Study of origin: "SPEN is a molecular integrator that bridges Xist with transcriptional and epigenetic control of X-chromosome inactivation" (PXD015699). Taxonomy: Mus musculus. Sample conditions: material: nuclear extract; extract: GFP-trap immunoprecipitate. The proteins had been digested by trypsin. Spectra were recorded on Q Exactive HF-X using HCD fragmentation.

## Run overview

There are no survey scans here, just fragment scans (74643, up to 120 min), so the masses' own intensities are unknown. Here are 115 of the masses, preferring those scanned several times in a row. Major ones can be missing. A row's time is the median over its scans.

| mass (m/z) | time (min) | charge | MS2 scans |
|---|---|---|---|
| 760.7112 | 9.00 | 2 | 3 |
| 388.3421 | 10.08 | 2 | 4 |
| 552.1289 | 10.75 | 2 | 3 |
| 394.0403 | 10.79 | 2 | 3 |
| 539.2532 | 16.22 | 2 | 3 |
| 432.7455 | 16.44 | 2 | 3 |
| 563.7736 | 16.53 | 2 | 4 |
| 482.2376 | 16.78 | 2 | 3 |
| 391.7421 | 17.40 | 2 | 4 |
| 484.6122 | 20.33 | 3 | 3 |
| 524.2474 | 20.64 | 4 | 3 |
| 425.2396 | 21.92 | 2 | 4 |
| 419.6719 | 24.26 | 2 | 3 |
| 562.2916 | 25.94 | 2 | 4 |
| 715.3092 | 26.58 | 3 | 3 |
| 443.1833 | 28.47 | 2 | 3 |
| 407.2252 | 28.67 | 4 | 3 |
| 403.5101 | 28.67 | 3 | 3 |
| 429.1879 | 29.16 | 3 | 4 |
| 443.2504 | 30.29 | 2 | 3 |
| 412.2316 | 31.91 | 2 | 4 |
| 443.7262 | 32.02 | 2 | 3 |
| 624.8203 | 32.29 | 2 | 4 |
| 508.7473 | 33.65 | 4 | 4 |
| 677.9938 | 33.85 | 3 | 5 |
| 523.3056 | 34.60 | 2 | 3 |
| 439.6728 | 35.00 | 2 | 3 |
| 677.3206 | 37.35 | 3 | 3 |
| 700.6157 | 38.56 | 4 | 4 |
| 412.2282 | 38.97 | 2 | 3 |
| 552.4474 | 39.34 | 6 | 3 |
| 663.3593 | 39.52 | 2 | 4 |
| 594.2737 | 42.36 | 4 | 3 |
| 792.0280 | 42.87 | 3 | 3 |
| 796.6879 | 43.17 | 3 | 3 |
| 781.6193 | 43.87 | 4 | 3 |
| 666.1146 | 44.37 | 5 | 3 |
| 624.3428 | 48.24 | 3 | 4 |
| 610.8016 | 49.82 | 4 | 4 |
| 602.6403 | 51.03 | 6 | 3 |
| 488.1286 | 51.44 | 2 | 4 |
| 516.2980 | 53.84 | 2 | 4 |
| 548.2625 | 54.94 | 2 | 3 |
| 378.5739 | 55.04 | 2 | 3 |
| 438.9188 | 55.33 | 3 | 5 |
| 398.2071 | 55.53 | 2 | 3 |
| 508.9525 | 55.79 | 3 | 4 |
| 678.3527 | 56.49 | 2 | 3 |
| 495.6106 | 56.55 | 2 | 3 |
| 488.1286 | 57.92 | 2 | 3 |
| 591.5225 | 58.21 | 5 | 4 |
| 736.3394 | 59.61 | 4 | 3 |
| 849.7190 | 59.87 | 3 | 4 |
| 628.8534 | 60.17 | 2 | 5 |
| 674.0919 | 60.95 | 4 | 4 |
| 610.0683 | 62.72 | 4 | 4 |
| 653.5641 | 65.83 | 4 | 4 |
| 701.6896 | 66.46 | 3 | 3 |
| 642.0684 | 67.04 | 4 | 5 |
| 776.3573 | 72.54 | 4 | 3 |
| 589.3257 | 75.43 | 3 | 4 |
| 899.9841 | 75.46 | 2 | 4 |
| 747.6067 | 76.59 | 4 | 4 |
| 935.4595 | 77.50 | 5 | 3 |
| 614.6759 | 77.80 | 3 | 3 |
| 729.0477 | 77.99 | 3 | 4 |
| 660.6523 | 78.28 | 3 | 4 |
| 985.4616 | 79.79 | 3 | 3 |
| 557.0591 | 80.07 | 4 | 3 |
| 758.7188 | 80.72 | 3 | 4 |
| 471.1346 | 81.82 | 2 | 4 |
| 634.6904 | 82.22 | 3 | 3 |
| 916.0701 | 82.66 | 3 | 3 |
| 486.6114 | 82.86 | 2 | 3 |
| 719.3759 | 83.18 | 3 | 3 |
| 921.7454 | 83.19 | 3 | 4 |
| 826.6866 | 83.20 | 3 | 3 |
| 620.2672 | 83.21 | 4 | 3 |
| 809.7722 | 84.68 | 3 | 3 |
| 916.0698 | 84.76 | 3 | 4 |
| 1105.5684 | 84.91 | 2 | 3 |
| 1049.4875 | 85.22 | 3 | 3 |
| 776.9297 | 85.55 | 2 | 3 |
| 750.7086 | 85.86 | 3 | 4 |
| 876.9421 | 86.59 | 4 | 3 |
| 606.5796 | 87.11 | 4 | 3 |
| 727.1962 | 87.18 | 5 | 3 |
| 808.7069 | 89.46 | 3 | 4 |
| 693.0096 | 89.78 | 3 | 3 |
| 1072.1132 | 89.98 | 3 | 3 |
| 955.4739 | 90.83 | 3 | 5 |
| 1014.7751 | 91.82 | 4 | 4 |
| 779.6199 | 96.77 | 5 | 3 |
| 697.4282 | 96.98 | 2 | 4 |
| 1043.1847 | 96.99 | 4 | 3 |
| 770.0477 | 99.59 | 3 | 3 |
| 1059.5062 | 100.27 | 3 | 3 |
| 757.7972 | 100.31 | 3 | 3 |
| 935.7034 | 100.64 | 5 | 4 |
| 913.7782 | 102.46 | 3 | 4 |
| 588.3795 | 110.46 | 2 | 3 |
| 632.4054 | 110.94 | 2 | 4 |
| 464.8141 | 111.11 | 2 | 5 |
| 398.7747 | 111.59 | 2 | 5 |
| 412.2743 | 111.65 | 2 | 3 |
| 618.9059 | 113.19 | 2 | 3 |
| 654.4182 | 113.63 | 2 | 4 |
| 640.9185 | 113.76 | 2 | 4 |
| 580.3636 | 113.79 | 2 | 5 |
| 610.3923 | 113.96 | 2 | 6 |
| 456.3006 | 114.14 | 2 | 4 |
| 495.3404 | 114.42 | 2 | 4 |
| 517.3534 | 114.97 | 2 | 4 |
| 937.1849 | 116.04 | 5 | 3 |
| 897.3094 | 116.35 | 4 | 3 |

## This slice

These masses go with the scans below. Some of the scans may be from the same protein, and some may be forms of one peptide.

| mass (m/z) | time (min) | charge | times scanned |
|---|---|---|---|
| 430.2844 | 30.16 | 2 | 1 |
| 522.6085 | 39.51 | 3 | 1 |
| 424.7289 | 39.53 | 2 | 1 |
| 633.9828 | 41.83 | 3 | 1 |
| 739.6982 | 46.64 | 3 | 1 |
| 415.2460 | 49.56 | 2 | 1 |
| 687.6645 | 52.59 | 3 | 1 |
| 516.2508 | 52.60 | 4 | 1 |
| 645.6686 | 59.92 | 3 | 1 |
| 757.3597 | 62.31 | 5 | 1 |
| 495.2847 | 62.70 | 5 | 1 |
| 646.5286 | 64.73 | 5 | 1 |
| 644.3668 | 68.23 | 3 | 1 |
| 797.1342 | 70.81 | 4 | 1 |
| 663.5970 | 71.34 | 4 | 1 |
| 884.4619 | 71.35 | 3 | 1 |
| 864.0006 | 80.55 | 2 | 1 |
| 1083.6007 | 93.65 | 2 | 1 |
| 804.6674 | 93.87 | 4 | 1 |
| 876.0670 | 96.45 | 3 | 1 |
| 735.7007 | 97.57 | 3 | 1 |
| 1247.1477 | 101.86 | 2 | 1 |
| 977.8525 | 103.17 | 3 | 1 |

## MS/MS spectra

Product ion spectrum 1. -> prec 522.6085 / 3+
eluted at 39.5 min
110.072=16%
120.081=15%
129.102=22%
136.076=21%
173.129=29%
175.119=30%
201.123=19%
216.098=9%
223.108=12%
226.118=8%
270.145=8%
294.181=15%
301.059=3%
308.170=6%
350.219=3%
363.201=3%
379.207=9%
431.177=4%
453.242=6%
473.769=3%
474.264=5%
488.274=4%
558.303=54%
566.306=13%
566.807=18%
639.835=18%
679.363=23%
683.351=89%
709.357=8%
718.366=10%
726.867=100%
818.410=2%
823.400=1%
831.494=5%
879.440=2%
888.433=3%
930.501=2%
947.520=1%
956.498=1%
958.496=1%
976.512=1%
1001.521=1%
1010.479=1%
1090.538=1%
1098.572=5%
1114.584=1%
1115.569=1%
Interpreted peaks: {"175.12": "y1 +R", "363.20": "y3 +ST", "558.30": "y10++", "639.84": "y11++ +Y", "683.35": "y12++ +S", "726.87": "y13++ +S", "201.12": "b2 +LS", "888.43": "y8-NH3", "1001.52": "y9-NH3", "1098.57": "y10-NH3", "270.15": "b3-H2O", "958.50": "b9-NH3", "173.13": "a2", "136.08": "Imm-Y"}
Hits:
1. LSSYPIRGTPMSTR (almost certain, 99%)
Protein: Nuclear pore complex protein Nup133 (Nup133, Q8R0G9)

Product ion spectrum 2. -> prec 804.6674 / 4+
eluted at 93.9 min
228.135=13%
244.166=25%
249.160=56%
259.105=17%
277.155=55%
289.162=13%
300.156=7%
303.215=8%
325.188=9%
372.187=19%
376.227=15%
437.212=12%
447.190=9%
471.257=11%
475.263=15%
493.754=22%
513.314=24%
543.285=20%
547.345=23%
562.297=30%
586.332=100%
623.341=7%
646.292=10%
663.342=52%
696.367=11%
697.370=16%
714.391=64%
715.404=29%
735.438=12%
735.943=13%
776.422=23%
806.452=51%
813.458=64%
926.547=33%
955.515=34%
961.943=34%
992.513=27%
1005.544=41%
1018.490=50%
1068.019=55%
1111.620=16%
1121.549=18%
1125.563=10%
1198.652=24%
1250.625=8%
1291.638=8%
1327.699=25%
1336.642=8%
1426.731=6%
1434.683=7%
Interpreted peaks: {"289.16": "y3 +GGR", "475.26": "y5 +SV", "562.30": "y6 +S", "663.34": "y7 +T", "776.42": "y8 +L", "992.51": "y10 +ES", "1121.55": "y11 +E", "1005.54": "y29+++", "259.11": "b3 +NSG", "372.19": "b4 +L", "471.26": "b5 +V", "1327.70": "b25++"}
Hits:
1. NSGLVSVTPRENVSLLAEDLEESLTSSVGGR (highly likely, 90%)
Protein: Nuclear pore complex protein Nup133 (Nup133, Q8R0G9)

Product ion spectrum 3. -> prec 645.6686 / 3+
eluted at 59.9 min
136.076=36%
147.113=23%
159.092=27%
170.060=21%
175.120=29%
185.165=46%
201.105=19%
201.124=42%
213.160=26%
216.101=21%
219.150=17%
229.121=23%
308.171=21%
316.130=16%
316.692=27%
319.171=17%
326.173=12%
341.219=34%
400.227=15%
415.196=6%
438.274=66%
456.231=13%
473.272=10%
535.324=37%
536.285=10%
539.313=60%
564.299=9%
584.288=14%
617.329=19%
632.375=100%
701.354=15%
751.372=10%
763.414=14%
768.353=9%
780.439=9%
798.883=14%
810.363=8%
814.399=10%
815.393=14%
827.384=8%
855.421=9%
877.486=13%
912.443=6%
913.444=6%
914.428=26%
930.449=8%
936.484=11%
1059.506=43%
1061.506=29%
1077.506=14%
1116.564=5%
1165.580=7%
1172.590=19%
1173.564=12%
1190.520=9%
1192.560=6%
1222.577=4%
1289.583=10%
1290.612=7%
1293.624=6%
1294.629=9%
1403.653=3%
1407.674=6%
Interpreted peaks: {"147.11": "y1 +K", "341.22": "y3 +PP", "438.27": "y4 +P", "535.32": "y5 +P", "632.38": "y6 +P", "316.69": "y6++", "763.41": "y7 +M", "617.33": "b5", "930.45": "b8 +PDT", "1059.51": "b9 +E", "1172.59": "b10 +L", "912.44": "b8-H2O", "913.44": "b8-NH3", "326.17": "int. PLD", "136.08": "Imm-Y"}
Hits:
1. KYPLDPDTELMPPPPPK (almost certain, 99%)
Protein: mRNA-capping enzyme (Rngtt, O55236)
Likely interfering peptide: DLIGHIVEFSQDQHGSR/3 at m/z 646.66, with y1 175.12, y3 319.17, y4 456.23, b5 536.29, y5 584.29, y10 1190.52, y11 1289.58

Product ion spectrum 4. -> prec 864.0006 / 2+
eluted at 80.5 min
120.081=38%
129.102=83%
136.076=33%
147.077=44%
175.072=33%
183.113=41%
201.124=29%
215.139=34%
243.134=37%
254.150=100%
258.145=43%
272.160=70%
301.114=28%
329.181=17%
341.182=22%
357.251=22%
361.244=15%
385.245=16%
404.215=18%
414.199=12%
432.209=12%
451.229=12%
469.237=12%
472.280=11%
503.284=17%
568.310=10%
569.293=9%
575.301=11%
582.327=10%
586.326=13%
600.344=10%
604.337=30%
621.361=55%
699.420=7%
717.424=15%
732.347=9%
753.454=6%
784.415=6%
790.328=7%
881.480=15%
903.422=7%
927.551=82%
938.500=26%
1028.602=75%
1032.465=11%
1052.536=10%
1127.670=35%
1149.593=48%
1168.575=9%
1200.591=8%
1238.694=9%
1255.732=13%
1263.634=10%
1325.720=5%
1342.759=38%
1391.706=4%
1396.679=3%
Interpreted peaks: {"503.28": "y4", "604.34": "y5 +T", "717.42": "y6 +L", "927.55": "y8 +PL", "1028.60": "y9 +T", "1127.67": "y10 +V", "1255.73": "y11 +Q", "1342.76": "y12 +S", "201.12": "b2 +LS", "272.16": "b3 +A", "385.25": "b4 +L", "472.28": "b5 +S", "600.34": "b6 +Q", "129.10": "y1-H2O", "258.15": "y2-H2O", "586.33": "y5-H2O", "1238.69": "y11-NH3", "1325.72": "y12-NH3", "183.11": "b2-H2O", "254.15": "b3-H2O", "582.33": "b6-H2O", "357.25": "a4", "215.14": "int. LT", "243.13": "int. IE", "329.18": "int. LSQ"}
Hits:
1. LSALSQVTPLLTNIEK (almost certain, 99%)
Protein: LINE-1 type transposase domain-containing protein 1 (L1td1, Q587J6)

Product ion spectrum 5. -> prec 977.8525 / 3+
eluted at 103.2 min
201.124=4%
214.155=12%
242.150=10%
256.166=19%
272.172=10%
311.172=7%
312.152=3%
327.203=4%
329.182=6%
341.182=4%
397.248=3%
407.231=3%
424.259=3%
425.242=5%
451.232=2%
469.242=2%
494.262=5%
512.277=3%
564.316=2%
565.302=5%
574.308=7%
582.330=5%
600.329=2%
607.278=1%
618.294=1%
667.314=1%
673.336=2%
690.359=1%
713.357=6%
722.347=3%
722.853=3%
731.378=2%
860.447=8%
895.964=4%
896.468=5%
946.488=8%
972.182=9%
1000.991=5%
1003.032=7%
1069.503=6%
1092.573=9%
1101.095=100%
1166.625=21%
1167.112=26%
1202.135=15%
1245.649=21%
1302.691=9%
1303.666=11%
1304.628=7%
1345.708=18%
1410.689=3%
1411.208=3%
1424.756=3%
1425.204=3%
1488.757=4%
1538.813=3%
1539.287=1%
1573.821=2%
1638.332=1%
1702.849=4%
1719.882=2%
Interpreted peaks: {"574.31": "y4", "1719.88": "y14", "860.45": "y14++", "895.96": "y15++ +A", "946.49": "y16++ +T", "1003.03": "y17++ +L", "1101.10": "y19++ +PV", "1166.63": "y20++ +M", "1202.14": "y21++ +A", "1245.65": "y22++ +S", "1345.71": "y24++ +SL", "242.15": "b2 +QL", "329.18": "b3 +S", "600.33": "b6 +LSA", "731.38": "b7 +M", "1702.85": "y14-NH3", "1092.57": "y19-NH3++", "311.17": "b3-H2O", "312.15": "b3-NH3", "424.26": "b4-H2O", "425.24": "b4-NH3", "512.28": "b5-NH3", "582.33": "b6-H2O", "214.16": "a2", "972.18": "precursor-NH3+++", "201.12": "int. LS", "896.47": "y15++ M+1"}
Hits:
1. QLSLSAMPVLTAPQLISLYICDENRR (highly likely, 90%)
Protein: Nuclear pore complex protein Nup133 (Nup133, Q8R0G9)

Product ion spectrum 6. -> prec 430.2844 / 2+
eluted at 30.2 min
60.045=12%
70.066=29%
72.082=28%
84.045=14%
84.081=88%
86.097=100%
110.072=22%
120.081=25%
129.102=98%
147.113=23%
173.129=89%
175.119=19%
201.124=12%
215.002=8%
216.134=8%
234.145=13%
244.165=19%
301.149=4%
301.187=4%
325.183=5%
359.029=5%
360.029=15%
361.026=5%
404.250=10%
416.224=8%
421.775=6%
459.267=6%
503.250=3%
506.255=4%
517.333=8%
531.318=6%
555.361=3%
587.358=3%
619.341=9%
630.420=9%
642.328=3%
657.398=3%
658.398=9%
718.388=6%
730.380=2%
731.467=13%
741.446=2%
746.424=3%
Interpreted peaks: {"147.11": "y1 +K", "234.15": "y2 +S", "404.25": "y4 +GL", "517.33": "y5 +L", "630.42": "y6 +L", "731.47": "y7 +T", "129.10": "y1-H2O", "216.13": "y2-H2O", "421.78": "precursor-NH3++", "60.05": "Imm-S", "84.08": "Imm-K-NH3", "86.10": "Imm-L/I"}
Hits:
1. KTLLGLSK (almost certain, 99%)
Protein: Nuclear pore complex protein Nup133 (Nup133, Q8R0G9)

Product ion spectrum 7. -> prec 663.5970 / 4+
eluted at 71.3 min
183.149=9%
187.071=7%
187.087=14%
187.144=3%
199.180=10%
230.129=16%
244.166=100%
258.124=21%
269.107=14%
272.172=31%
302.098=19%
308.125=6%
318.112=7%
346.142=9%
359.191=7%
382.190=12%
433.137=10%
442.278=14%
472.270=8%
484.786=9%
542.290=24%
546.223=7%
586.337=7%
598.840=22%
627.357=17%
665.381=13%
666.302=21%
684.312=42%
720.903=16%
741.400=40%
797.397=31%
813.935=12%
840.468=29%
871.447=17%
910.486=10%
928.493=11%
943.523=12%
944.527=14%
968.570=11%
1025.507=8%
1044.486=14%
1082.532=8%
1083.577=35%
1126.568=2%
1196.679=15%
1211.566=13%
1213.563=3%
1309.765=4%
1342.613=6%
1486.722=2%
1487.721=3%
Interpreted peaks: {"272.17": "y2 +PR", "442.28": "y4 +AV", "627.36": "y6 +GQ", "741.40": "y7 +N", "840.47": "y8 +V", "968.57": "y9 +K", "484.79": "y9++", "1196.68": "y11 +ID", "598.84": "y11++", "1309.77": "y12 +I", "720.90": "y13++ +M", "813.94": "y15++ +GE", "871.45": "y16++ +D", "269.11": "b2 +MH", "382.19": "b3 +L", "684.31": "b6 +SNT", "797.40": "b7 +L", "910.49": "b8 +L", "1025.51": "b9 +D", "1082.53": "b10 +G", "1211.57": "b11 +E", "1342.61": "b12 +M", "666.30": "b6-H2O", "187.07": "int. GE", "302.10": "int. DGE", "318.11": "int. GEM", "433.14": "int. DGEM"}
Hits:
1. MHLSNTLLDGEMIIDKVNGQAVPR (almost certain, 99%)
Protein: mRNA-capping enzyme (Rngtt, O55236)

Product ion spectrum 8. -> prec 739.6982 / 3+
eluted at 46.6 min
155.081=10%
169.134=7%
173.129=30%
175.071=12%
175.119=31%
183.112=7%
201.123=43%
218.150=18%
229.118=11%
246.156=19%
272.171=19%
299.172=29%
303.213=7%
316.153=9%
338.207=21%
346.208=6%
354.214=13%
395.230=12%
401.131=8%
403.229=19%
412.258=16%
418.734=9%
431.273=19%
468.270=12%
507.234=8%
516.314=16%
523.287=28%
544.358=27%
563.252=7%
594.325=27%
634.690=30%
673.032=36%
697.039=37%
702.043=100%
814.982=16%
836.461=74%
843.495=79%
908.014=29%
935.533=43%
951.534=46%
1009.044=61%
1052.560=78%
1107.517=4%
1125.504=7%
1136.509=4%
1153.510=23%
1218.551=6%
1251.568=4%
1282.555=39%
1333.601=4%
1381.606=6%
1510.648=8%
Interpreted peaks: {"175.12": "y1 +R", "303.21": "y2 +K", "431.27": "y3 +Q", "544.36": "y4 +L", "354.21": "y5++ +Y", "836.46": "y6 +E", "418.73": "y6++", "935.53": "y7 +V", "468.27": "y7++", "175.07": "b2 +SS", "1153.51": "b10", "1282.56": "b11 +E", "1510.65": "b13 +VE", "401.13": "b4-NH3"}
Hits:
1. SSDQERYSSLEVEYLQKR (almost certain, 99%)
Protein: Nuclear pore complex protein Nup133 (Nup133, Q8R0G9)

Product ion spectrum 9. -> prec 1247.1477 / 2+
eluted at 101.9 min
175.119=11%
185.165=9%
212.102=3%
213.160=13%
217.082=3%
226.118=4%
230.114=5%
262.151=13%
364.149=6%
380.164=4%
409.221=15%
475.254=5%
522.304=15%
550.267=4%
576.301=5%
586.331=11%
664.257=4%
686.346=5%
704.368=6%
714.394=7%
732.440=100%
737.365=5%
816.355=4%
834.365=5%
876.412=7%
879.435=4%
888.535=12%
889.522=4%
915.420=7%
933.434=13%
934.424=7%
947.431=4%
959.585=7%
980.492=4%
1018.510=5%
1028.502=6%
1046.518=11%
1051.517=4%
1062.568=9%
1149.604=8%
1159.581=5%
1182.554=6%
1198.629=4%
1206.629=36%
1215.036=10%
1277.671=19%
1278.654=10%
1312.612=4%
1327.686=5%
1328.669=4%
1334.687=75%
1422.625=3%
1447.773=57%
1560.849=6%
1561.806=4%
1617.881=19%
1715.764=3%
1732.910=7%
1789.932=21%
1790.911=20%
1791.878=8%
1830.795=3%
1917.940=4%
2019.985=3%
Interpreted peaks: {"175.12": "y1 +R", "262.15": "y2 +S", "409.22": "y3 +F", "522.30": "y4 +L", "732.44": "y6 +PI", "888.54": "y8 +GV", "1062.57": "y10 +CA", "1149.60": "y11 +S", "1206.63": "y12 +G", "1277.67": "y13 +A", "1334.69": "y14 +G", "1447.77": "y15 +L", "1560.85": "y16 +I", "1617.88": "y17 +G", "1732.91": "y18 +D", "1789.93": "y19 +G", "213.16": "b2 +IV", "475.25": "b4 +FD", "576.30": "b5 +T", "704.37": "b6 +Q", "876.41": "b8 +GD", "933.43": "b9 +G", "1046.52": "b10 +I", "686.35": "b6-H2O", "915.42": "b9-H2O", "1028.50": "b10-H2O", "185.17": "a2", "212.10": "int. TQ-H2O", "217.08": "int. DT", "230.11": "int. TQ", "364.15": "int. FDT"}
Hits:
1. IVFDTQGDGILGAGSCAGVPILFSR (almost certain, 99%)
Protein: Nuclear pore complex protein Nup133 (Nup133, Q8R0G9)

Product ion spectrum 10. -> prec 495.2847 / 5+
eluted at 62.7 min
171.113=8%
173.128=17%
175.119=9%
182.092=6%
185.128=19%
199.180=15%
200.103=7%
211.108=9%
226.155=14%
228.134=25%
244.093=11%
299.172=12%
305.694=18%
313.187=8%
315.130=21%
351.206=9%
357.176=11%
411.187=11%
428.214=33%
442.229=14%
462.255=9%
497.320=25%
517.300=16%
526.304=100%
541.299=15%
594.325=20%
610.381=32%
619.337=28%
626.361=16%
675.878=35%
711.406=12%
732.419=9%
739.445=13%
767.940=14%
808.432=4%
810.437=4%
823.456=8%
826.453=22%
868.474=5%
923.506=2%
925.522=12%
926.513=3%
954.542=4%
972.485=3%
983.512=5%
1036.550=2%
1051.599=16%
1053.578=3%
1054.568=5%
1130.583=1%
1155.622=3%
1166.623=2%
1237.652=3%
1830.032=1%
Interpreted peaks: {"610.38": "y5", "305.69": "y5++", "826.45": "y7 +TD", "954.54": "y8 +K", "1051.60": "y9 +P", "526.30": "y9++", "351.21": "y9+++", "1166.62": "y10 +D", "1237.65": "y11 +A", "619.34": "y11++", "675.88": "y12++ +I", "732.42": "y13++ +I", "767.94": "y14++ +A", "228.13": "b2 +IN", "357.18": "b3 +E", "428.21": "b4 +A", "541.30": "b5 +I", "711.41": "b7 +VA", "517.30": "y9-H2O++", "823.46": "y15-NH3++", "211.11": "b2-NH3", "411.19": "b4-NH3", "923.51": "b18-NH3++", "171.11": "int. VA", "185.13": "int. AI", "200.10": "int. QA", "226.16": "int. PK", "244.09": "int. NE", "299.17": "int. AVQ", "313.19": "int. QAI", "315.13": "int. NEA", "442.23": "int. DPKT"}
Hits:
1. INEAIVAVQAIIADPKTDHRLGK (almost certain, 99%)
Protein: RNA transcription, translation and transport factor protein (RTRAF, Q9CQE8)

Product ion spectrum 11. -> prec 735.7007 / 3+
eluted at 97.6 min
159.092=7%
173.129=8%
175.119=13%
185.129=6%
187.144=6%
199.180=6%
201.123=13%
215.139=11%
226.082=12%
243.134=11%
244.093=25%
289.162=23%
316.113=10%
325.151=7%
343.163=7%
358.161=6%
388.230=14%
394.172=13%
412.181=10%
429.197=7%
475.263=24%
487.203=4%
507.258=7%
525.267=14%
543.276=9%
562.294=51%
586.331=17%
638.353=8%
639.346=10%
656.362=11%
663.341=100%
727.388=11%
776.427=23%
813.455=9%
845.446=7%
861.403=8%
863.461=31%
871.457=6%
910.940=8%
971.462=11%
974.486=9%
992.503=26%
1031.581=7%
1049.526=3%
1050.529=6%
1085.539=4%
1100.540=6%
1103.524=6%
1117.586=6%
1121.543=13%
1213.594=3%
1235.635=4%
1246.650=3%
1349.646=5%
Against scan 2, this peptide measures about 1010.56 Da lighter. Shared peaks include that scan's y3, y5, y6, y7, y8, y10 and y11.
Interpreted peaks: {"175.12": "y1 +R", "289.16": "y3 +GG", "388.23": "y4 +V", "475.26": "y5 +S", "562.29": "y6 +S", "663.34": "y7 +T", "776.43": "y8 +L", "863.46": "y9 +S", "992.50": "y10 +E", "1121.54": "y11 +E", "1349.65": "y13 +DL", "244.09": "b2 +EN", "343.16": "b3 +V", "543.28": "b5 +SL", "656.36": "b6 +L", "971.46": "b9 +AED", "1213.59": "b11 +LE", "845.45": "y9-H2O", "974.49": "y10-H2O", "1103.52": "y11-H2O", "226.08": "b2-H2O", "325.15": "b3-H2O", "412.18": "b4-H2O", "525.27": "b5-H2O", "638.35": "b6-H2O", "173.13": "int. SL-CO", "185.13": "int. LA", "187.14": "int. LT-CO", "201.12": "int. SL", "215.14": "int. LT", "243.13": "int. LE", "316.11": "int. AED", "358.16": "int. EDL", "429.20": "int. LAED", "487.20": "int. EDLE"}
Hits:
1. ENVSLLAEDLEESLTSSVGGR (almost certain, 99%)
Protein: Nuclear pore complex protein Nup133 (Nup133, Q8R0G9)

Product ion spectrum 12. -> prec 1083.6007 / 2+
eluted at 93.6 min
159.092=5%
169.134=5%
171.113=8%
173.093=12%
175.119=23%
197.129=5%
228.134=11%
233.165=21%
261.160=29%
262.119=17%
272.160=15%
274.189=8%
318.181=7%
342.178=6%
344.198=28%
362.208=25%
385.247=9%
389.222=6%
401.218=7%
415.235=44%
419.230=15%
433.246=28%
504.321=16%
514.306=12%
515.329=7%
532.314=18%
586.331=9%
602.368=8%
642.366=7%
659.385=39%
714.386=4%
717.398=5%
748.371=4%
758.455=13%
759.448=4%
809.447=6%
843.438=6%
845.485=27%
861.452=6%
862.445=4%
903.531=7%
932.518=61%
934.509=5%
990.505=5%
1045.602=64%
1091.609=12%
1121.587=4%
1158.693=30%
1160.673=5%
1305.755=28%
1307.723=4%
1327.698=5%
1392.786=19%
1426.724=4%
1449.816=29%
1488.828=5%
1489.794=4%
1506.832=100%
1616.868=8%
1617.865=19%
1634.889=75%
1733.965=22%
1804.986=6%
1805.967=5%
Interpreted peaks: {"175.12": "y1 +R", "274.19": "y2 +V", "515.33": "y4 +QL", "602.37": "y5 +S", "659.39": "y6 +G", "758.46": "y7 +V", "845.49": "y8 +S", "932.52": "y9 +S", "1045.60": "y10 +L", "1158.69": "y11 +I", "1305.76": "y12 +F", "1392.79": "y13 +S", "1449.82": "y14 +G", "1506.83": "y15 +G", "1634.89": "y16 +Q", "1733.97": "y17 +V", "1804.99": "y18 +A", "261.16": "b2 +FL", "362.21": "b3 +T", "433.25": "b4 +A", "532.31": "b5 +V", "717.40": "b7 +QG", "861.45": "b9 +GS", "1488.83": "y15-H2O", "1616.87": "y16-H2O", "1617.87": "y16-NH3", "344.20": "b3-H2O", "415.24": "b4-H2O", "514.31": "b5-H2O", "642.37": "b6-H2O", "843.44": "b9-H2O", "990.51": "b10-H2O", "1489.79": "b15-H2O", "233.17": "a2", "504.32": "a5", "171.11": "int. AV", "173.09": "int. TA", "228.13": "int. VQ", "272.16": "int. TAV", "342.18": "int. VQGG", "385.25": "int. LTAV"}
Hits:
1. FLTAVQGGSFILSSVGSQLVR (almost certain, 99%)
Protein: Nuclear pore complex protein Nup133 (Nup133, Q8R0G9)

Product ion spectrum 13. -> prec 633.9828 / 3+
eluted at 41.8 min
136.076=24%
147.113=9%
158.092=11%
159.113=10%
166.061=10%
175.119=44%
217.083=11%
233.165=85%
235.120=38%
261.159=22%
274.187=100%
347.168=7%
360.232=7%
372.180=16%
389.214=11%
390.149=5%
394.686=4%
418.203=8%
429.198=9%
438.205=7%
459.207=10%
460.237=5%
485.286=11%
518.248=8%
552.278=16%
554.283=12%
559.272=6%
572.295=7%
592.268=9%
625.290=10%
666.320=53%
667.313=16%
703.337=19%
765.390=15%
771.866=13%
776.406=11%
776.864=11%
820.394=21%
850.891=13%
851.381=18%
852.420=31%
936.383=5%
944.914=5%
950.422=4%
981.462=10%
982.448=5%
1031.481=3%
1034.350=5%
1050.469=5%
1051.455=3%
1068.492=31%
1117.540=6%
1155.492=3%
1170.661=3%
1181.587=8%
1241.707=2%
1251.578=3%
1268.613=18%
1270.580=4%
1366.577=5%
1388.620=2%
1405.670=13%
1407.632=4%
Interpreted peaks: {"175.12": "y1 +R", "274.19": "y2 +V", "389.21": "y3 +D", "552.28": "y4 +Y", "666.32": "y5 +N", "765.39": "y6 +V", "852.42": "y7 +S", "981.46": "y8 +E", "1068.49": "y9 +S", "1181.59": "y10 +I", "1268.61": "y11 +S", "1405.67": "y12 +H", "703.34": "y12++", "771.87": "y13++ +H", "820.39": "y14++ +P", "261.16": "b2 +IF", "158.09": "y1-NH3", "418.20": "y7-NH3++", "1251.58": "y11-NH3", "1117.54": "b10-H2O", "559.27": "b10-H2O++", "233.17": "a2", "217.08": "int. SE", "235.12": "int. PH", "372.18": "int. PHH", "459.21": "int. PHHS", "572.30": "int. PHHSI", "136.08": "Imm-Y"}
Hits:
1. IFPHHSISESVNYDVR (almost certain, 99%)
Protein: Nuclear pore complex protein Nup133 (Nup133, Q8R0G9)

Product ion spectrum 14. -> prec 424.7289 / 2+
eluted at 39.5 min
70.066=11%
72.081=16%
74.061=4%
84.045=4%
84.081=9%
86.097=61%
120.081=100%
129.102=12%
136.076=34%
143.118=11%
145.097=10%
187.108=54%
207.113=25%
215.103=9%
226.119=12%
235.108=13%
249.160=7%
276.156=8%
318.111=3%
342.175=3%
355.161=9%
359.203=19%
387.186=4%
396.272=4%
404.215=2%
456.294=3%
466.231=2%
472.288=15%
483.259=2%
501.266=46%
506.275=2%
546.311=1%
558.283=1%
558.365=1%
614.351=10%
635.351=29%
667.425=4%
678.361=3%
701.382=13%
Interpreted peaks: {"276.16": "y2 +EK", "404.22": "y3 +Q", "501.27": "y4 +P", "614.35": "y5 +L", "701.38": "y6 +S", "235.11": "b2 +FS", "129.10": "y1-H2O", "387.19": "y3-NH3", "483.26": "y4-H2O", "207.11": "a2", "226.12": "int. PQ", "355.16": "int. PQE", "70.07": "Imm-P", "84.05": "Imm-E-H2O", "84.08": "Imm-K-NH3", "86.10": "Imm-L/I", "120.08": "Imm-F"}
Hits:
1. FSLPQEK (almost certain, 99%)
Protein: Nuclear pore complex protein Nup133 (Nup133, Q8R0G9)

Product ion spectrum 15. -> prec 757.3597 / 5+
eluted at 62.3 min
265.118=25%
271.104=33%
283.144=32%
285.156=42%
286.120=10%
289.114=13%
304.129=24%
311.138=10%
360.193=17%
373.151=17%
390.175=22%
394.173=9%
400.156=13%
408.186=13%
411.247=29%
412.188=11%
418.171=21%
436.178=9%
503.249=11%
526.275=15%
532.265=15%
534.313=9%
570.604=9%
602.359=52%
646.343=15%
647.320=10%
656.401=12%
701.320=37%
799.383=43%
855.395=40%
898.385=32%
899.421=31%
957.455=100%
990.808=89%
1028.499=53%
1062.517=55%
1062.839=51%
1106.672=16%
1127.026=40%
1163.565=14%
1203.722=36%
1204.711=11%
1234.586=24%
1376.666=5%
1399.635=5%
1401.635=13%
Interpreted peaks: {"411.25": "y3 +VHR", "526.28": "y4 +D", "799.38": "y6 +SW", "1163.57": "y9 +QVH", "646.34": "y10++ +K", "503.25": "y12+++ +SE", "532.27": "y13+++ +S", "855.40": "y14++ +D", "570.60": "y14+++", "1127.03": "y18++", "1234.59": "y20++ +SK", "990.81": "y25+++", "1028.50": "y26+++ +L", "289.11": "b4", "436.18": "b5 +F", "271.10": "b4-H2O", "418.17": "b5-H2O", "408.19": "a5", "394.17": "int. FYT-H2O", "412.19": "int. FYT"}
Hits:
1. GGSSFYTLTSSNISKWELDDSSEKQVHSWDVHR (highly likely, 90%)
Protein: Nuclear pore complex protein Nup133 (Nup133, Q8R0G9)

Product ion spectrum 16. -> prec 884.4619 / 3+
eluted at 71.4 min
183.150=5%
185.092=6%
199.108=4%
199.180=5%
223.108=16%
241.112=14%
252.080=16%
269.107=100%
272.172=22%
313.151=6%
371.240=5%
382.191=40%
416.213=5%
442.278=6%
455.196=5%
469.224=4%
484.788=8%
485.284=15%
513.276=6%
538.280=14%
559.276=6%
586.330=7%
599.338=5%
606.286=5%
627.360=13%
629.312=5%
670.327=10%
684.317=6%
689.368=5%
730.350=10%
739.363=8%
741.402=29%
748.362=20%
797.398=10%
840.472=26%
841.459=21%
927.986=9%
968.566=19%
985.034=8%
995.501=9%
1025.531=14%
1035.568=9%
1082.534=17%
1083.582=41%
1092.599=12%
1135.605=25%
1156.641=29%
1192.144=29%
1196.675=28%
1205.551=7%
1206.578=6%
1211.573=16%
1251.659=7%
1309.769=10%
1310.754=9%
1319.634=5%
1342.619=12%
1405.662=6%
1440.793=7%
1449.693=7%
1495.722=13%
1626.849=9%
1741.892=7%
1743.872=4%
The same neutral mass as scan 7, at another charge and at about the same time. Recurring here: that scan's y4, y6, y7, y8, y9, y9++, y11 and y12.
Interpreted peaks: {"272.17": "y2 +PR", "371.24": "y3 +V", "442.28": "y4 +A", "627.36": "y6 +GQ", "741.40": "y7 +N", "840.47": "y8 +V", "968.57": "y9 +K", "484.79": "y9++", "1083.58": "y10 +D", "1196.68": "y11 +I", "1309.77": "y12 +I", "1440.79": "y13 +M", "1626.85": "y15 +GE", "1741.89": "y16 +D", "927.99": "y17++ +L", "1135.61": "y21++", "1192.14": "y22++ +L", "269.11": "b2 +MH", "382.19": "b3 +L", "469.22": "b4 +S", "684.32": "b6 +NT", "797.40": "b7 +L", "1082.53": "b10 +LDG", "1211.57": "b11 +E", "606.29": "b11++", "1342.62": "b12 +M", "1251.66": "y23-H2O++", "241.11": "a2", "416.21": "int. LSNT"}
Hits:
1. MHLSNTLLDGEMIIDKVNGQAVPR (almost certain, 99%)
Protein: mRNA-capping enzyme (Rngtt, O55236)

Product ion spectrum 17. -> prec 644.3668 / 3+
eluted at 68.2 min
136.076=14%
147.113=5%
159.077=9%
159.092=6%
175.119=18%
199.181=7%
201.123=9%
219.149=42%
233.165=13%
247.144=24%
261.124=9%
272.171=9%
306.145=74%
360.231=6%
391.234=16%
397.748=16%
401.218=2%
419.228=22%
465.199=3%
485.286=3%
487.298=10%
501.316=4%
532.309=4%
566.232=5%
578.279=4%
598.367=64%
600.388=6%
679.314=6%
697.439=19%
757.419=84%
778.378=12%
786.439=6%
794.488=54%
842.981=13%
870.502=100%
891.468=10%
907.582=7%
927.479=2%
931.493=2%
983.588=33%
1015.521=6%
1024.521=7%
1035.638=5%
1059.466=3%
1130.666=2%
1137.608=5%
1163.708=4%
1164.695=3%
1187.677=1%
Interpreted peaks: {"175.12": "y1 +R", "487.30": "y4 +VVN", "600.39": "y5 +L", "697.44": "y6 +P", "794.49": "y7 +P", "397.75": "y7++", "907.58": "y8 +L", "1035.64": "y9 +Q", "1163.71": "y10 +Q", "786.44": "y14++", "842.98": "y15++ +L", "247.14": "b2 +FV", "360.23": "b3 +L", "1024.52": "b9", "1137.61": "b10 +L", "219.15": "a2"}
Hits:
1. FVLVGDHQQLPPLVVNR (almost certain, 99%)
Protein: DNA replication ATP-dependent helicase/nuclease DNA2 (Dna2, Q6ZQJ5)

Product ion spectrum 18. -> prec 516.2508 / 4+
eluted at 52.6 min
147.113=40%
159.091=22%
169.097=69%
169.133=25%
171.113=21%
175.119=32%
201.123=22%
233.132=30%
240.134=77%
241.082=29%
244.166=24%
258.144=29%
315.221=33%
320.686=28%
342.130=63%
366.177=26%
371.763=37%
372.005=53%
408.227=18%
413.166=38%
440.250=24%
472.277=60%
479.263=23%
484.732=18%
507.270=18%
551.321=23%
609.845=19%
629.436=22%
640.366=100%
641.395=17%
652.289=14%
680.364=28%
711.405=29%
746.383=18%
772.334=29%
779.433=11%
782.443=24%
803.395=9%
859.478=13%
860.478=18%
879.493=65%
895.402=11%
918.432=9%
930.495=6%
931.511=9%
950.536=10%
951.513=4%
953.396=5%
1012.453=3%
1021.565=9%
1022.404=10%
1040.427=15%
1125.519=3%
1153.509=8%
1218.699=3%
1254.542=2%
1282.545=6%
Interpreted peaks: {"147.11": "y1 +K", "551.32": "y4 +YLQ", "680.36": "y5 +E", "779.43": "y6 +V", "1021.57": "y8 +LE", "953.40": "b8", "1040.43": "b9 +S", "1153.51": "b10 +L", "1282.55": "b11 +E", "258.14": "y2-NH3", "1022.40": "b9-H2O", "1125.52": "a10"}
Hits:
1. SSDQERYSSLEVEYLQK selected as M+1 (highly likely, 90%)
Protein: Nuclear pore complex protein Nup133 (Nup133, Q8R0G9)

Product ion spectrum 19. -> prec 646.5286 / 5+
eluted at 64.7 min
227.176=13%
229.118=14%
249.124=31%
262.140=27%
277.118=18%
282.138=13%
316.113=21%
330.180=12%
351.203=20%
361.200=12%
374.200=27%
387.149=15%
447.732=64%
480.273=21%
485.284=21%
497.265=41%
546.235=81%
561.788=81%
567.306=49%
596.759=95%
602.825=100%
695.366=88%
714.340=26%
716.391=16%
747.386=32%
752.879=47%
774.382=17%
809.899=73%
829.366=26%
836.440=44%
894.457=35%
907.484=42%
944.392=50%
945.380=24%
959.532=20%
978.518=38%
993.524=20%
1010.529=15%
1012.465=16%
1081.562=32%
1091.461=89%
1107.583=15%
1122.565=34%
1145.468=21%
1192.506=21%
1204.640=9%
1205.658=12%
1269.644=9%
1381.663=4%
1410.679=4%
Interpreted peaks: {"351.20": "y3 +GFK", "567.31": "y11++", "1204.64": "y12 +A", "602.83": "y12++", "695.37": "y14++ +GQ", "752.88": "y15++ +D", "809.90": "y16++ +N", "1012.47": "y19++ +EFE", "959.53": "b9", "480.27": "b9++"}
Hits:
1. LVPGRHDIAFVEFENDGQAGAARDALQGFK (highly likely, 90%)
Protein: U2 small nuclear ribonucleoprotein B'' (Snrpb2, Q9CQI7)

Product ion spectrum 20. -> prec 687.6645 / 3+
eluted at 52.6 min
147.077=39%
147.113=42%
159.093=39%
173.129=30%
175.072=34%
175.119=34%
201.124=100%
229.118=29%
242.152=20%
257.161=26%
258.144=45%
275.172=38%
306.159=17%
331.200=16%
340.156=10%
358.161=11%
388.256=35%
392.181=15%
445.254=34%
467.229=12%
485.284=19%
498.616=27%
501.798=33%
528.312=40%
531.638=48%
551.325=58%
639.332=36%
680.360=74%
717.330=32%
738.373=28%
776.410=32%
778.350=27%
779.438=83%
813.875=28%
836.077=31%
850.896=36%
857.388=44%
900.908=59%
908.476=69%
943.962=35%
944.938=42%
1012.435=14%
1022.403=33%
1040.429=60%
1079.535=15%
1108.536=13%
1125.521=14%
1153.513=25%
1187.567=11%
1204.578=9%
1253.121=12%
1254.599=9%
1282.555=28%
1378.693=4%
Against scan 8, this peptide measures about 156.10 Da lighter. The peaks in common include that scan's b2, b10 and b11. Shifted by that mass: that scan's y2 to 147.11 (y1 here), y3 to 275.17 (y2 here), y4 to 388.26 (y3 here), y6 to 680.36 (y5 here).
Interpreted peaks: {"147.11": "y1 +K", "275.17": "y2 +Q", "388.26": "y3 +L", "551.33": "y4 +Y", "680.36": "y5 +E", "908.48": "y7 +EV", "943.96": "y15++", "175.07": "b2 +SS", "1040.43": "b9", "1153.51": "b10 +L", "1282.56": "b11 +E", "257.16": "y2-H2O", "258.14": "y2-NH3", "147.08": "a2", "1012.44": "a9", "1125.52": "a10", "358.16": "int. EVE", "392.18": "int. VEY"}
Hits:
1. SSDQERYSSLEVEYLQK (almost certain, 99%)
Protein: Nuclear pore complex protein Nup133 (Nup133, Q8R0G9)

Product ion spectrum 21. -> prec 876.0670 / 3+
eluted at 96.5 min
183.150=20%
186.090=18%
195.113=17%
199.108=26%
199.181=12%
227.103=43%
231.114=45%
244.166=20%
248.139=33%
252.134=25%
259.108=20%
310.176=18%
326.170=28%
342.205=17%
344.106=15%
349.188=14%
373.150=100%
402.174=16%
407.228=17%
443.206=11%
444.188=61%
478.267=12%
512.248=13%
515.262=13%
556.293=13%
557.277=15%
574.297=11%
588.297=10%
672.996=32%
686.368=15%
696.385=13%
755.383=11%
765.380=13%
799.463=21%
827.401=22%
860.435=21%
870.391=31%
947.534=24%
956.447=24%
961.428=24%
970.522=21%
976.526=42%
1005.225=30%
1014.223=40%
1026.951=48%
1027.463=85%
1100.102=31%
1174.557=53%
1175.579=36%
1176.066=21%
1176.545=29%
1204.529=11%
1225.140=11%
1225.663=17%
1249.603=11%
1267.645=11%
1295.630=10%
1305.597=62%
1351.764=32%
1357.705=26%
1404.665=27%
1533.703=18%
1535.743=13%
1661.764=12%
Interpreted peaks: {"310.18": "y2 +YK", "827.40": "y6", "956.45": "y7 +E", "1174.56": "y9 +FA", "1305.60": "y10 +M", "1404.67": "y11 +V", "1533.70": "y12 +E", "1661.76": "y13 +Q", "961.43": "y15++ +EM", "1026.95": "y16++ +M", "574.30": "b5", "259.11": "b2-NH3", "373.15": "b3-NH3", "443.21": "b4-H2O", "444.19": "b4-NH3", "556.29": "b5-H2O", "557.28": "b5-NH3", "248.14": "a2", "870.39": "precursor-NH3+++"}
Hits:
1. QFNALMEMQEVMFAEMRETYK (almost certain, 99%)
Protein: LINE-1 type transposase domain-containing protein 1 (L1td1, Q587J6)

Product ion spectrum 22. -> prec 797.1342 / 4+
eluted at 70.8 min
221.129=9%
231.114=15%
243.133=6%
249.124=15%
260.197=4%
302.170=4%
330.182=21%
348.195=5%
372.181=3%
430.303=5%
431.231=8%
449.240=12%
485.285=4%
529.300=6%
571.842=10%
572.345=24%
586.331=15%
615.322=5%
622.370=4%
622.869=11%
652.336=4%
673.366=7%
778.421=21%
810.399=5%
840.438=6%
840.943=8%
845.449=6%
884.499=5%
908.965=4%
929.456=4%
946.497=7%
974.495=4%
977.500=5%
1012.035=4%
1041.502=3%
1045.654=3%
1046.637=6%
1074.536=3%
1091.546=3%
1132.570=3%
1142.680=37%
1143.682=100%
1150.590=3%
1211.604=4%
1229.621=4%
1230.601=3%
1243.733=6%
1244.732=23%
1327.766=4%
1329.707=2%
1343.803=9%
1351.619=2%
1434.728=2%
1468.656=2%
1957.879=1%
Interpreted peaks: {"529.30": "y5", "586.33": "y6 +G", "673.37": "y7 +S", "845.45": "y9 +AT", "946.50": "y10 +T", "1132.57": "y11 +W", "1229.62": "y12 +P", "615.32": "y12++", "1468.66": "b13", "929.46": "y10-NH3", "1211.60": "y12-H2O"}
Hits:
1. SSMYSQEEVLGKEPEYVPWTATSGPSGIR (highly likely, 90%)
Protein: Nuclear pore complex protein Nup133 (Nup133, Q8R0G9)

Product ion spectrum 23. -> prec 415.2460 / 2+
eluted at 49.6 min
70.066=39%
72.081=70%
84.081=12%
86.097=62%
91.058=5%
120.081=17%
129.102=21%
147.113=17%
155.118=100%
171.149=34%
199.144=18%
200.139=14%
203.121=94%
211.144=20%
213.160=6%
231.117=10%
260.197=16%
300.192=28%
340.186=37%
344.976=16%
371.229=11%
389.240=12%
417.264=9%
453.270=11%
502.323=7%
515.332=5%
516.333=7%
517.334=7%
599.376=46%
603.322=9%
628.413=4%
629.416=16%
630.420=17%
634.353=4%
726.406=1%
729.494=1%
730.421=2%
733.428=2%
Interpreted peaks: {"147.11": "y1 +K", "260.20": "y2 +L", "389.24": "y3 +E", "502.32": "y4 +L", "599.38": "y5 +P", "300.19": "y5++", "730.42": "y6 +M", "231.12": "b2 +VM", "129.10": "y1-H2O", "371.23": "y3-H2O", "203.12": "a2", "211.14": "int. PL", "340.19": "int. PLE", "453.27": "int. PLEL", "70.07": "Imm-P", "72.08": "Imm-V", "84.08": "Imm-K-NH3", "86.10": "Imm-L/I"}
Hits:
1. VMPLELK (almost certain, 99%)
Protein: DNA replication ATP-dependent helicase/nuclease DNA2 (Dna2, Q6ZQJ5)

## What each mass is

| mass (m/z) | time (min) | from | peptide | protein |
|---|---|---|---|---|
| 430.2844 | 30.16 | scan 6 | KTLLGLSK | Nup133 |
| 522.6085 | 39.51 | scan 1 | LSSYPIRGTPMSTR | Nup133 |
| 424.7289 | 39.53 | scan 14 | FSLPQEK | Nup133 |
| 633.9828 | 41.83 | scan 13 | IFPHHSISESVNYDVR | Nup133 |
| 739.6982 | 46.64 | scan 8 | SSDQERYSSLEVEYLQKR | Nup133 |
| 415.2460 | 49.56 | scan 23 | VMPLELK | Dna2 |
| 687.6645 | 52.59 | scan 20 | SSDQERYSSLEVEYLQK | Nup133 |
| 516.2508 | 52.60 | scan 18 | SSDQERYSSLEVEYLQK selected as M+1 | Nup133 |
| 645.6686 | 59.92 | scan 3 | KYPLDPDTELMPPPPPK | Rngtt |
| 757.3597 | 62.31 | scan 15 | GGSSFYTLTSSNISKWELDDSSEKQVHSWDVHR | Nup133 |
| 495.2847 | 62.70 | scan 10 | INEAIVAVQAIIADPKTDHRLGK | RTRAF |
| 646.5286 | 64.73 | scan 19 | LVPGRHDIAFVEFENDGQAGAARDALQGFK | Snrpb2 |
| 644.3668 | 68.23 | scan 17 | FVLVGDHQQLPPLVVNR | Dna2 |
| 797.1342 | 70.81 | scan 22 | SSMYSQEEVLGKEPEYVPWTATSGPSGIR | Nup133 |
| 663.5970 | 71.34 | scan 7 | MHLSNTLLDGEMIIDKVNGQAVPR | Rngtt |
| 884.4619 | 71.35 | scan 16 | MHLSNTLLDGEMIIDKVNGQAVPR | Rngtt |
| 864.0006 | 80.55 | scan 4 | LSALSQVTPLLTNIEK | L1td1 |
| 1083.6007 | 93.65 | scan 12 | FLTAVQGGSFILSSVGSQLVR | Nup133 |
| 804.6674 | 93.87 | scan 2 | NSGLVSVTPRENVSLLAEDLEESLTSSVGGR | Nup133 |
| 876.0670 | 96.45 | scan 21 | QFNALMEMQEVMFAEMRETYK | L1td1 |
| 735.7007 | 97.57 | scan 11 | ENVSLLAEDLEESLTSSVGGR | Nup133 |
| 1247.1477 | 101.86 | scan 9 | IVFDTQGDGILGAGSCAGVPILFSR | Nup133 |
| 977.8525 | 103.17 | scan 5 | QLSLSAMPVLTAPQLISLYICDENRR | Nup133 |

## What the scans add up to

- Scans 1, 2, 5, 6, 8, 9, 11, 12, 13, 14, 15, 18, 20 and 22: 13 peptides of Nuclear pore complex protein Nup133 (Nup133, Q8R0G9). These scans cover residues 66-81, 210-230, 281-313, 434-496, 623-636, 746-774, 825-842, 967-974 and 1016-1041 of its 1155 residues.
- Scans 3, 7 and 16: 2 peptides of mRNA-capping enzyme (Rngtt, O55236). These scans cover residues 335-358 and 575-591 of its 597 residues.
- Scans 4 and 21: 2 peptides of LINE-1 type transposase domain-containing protein 1 (L1td1, Q587J6). These scans cover residues 45-65 and 494-509 of its 782 residues.
- Scans 17 and 23: 2 peptides of DNA replication ATP-dependent helicase/nuclease DNA2 (Dna2, Q6ZQJ5). These scans cover residues 295-301 and 783-799 of its 1062 residues.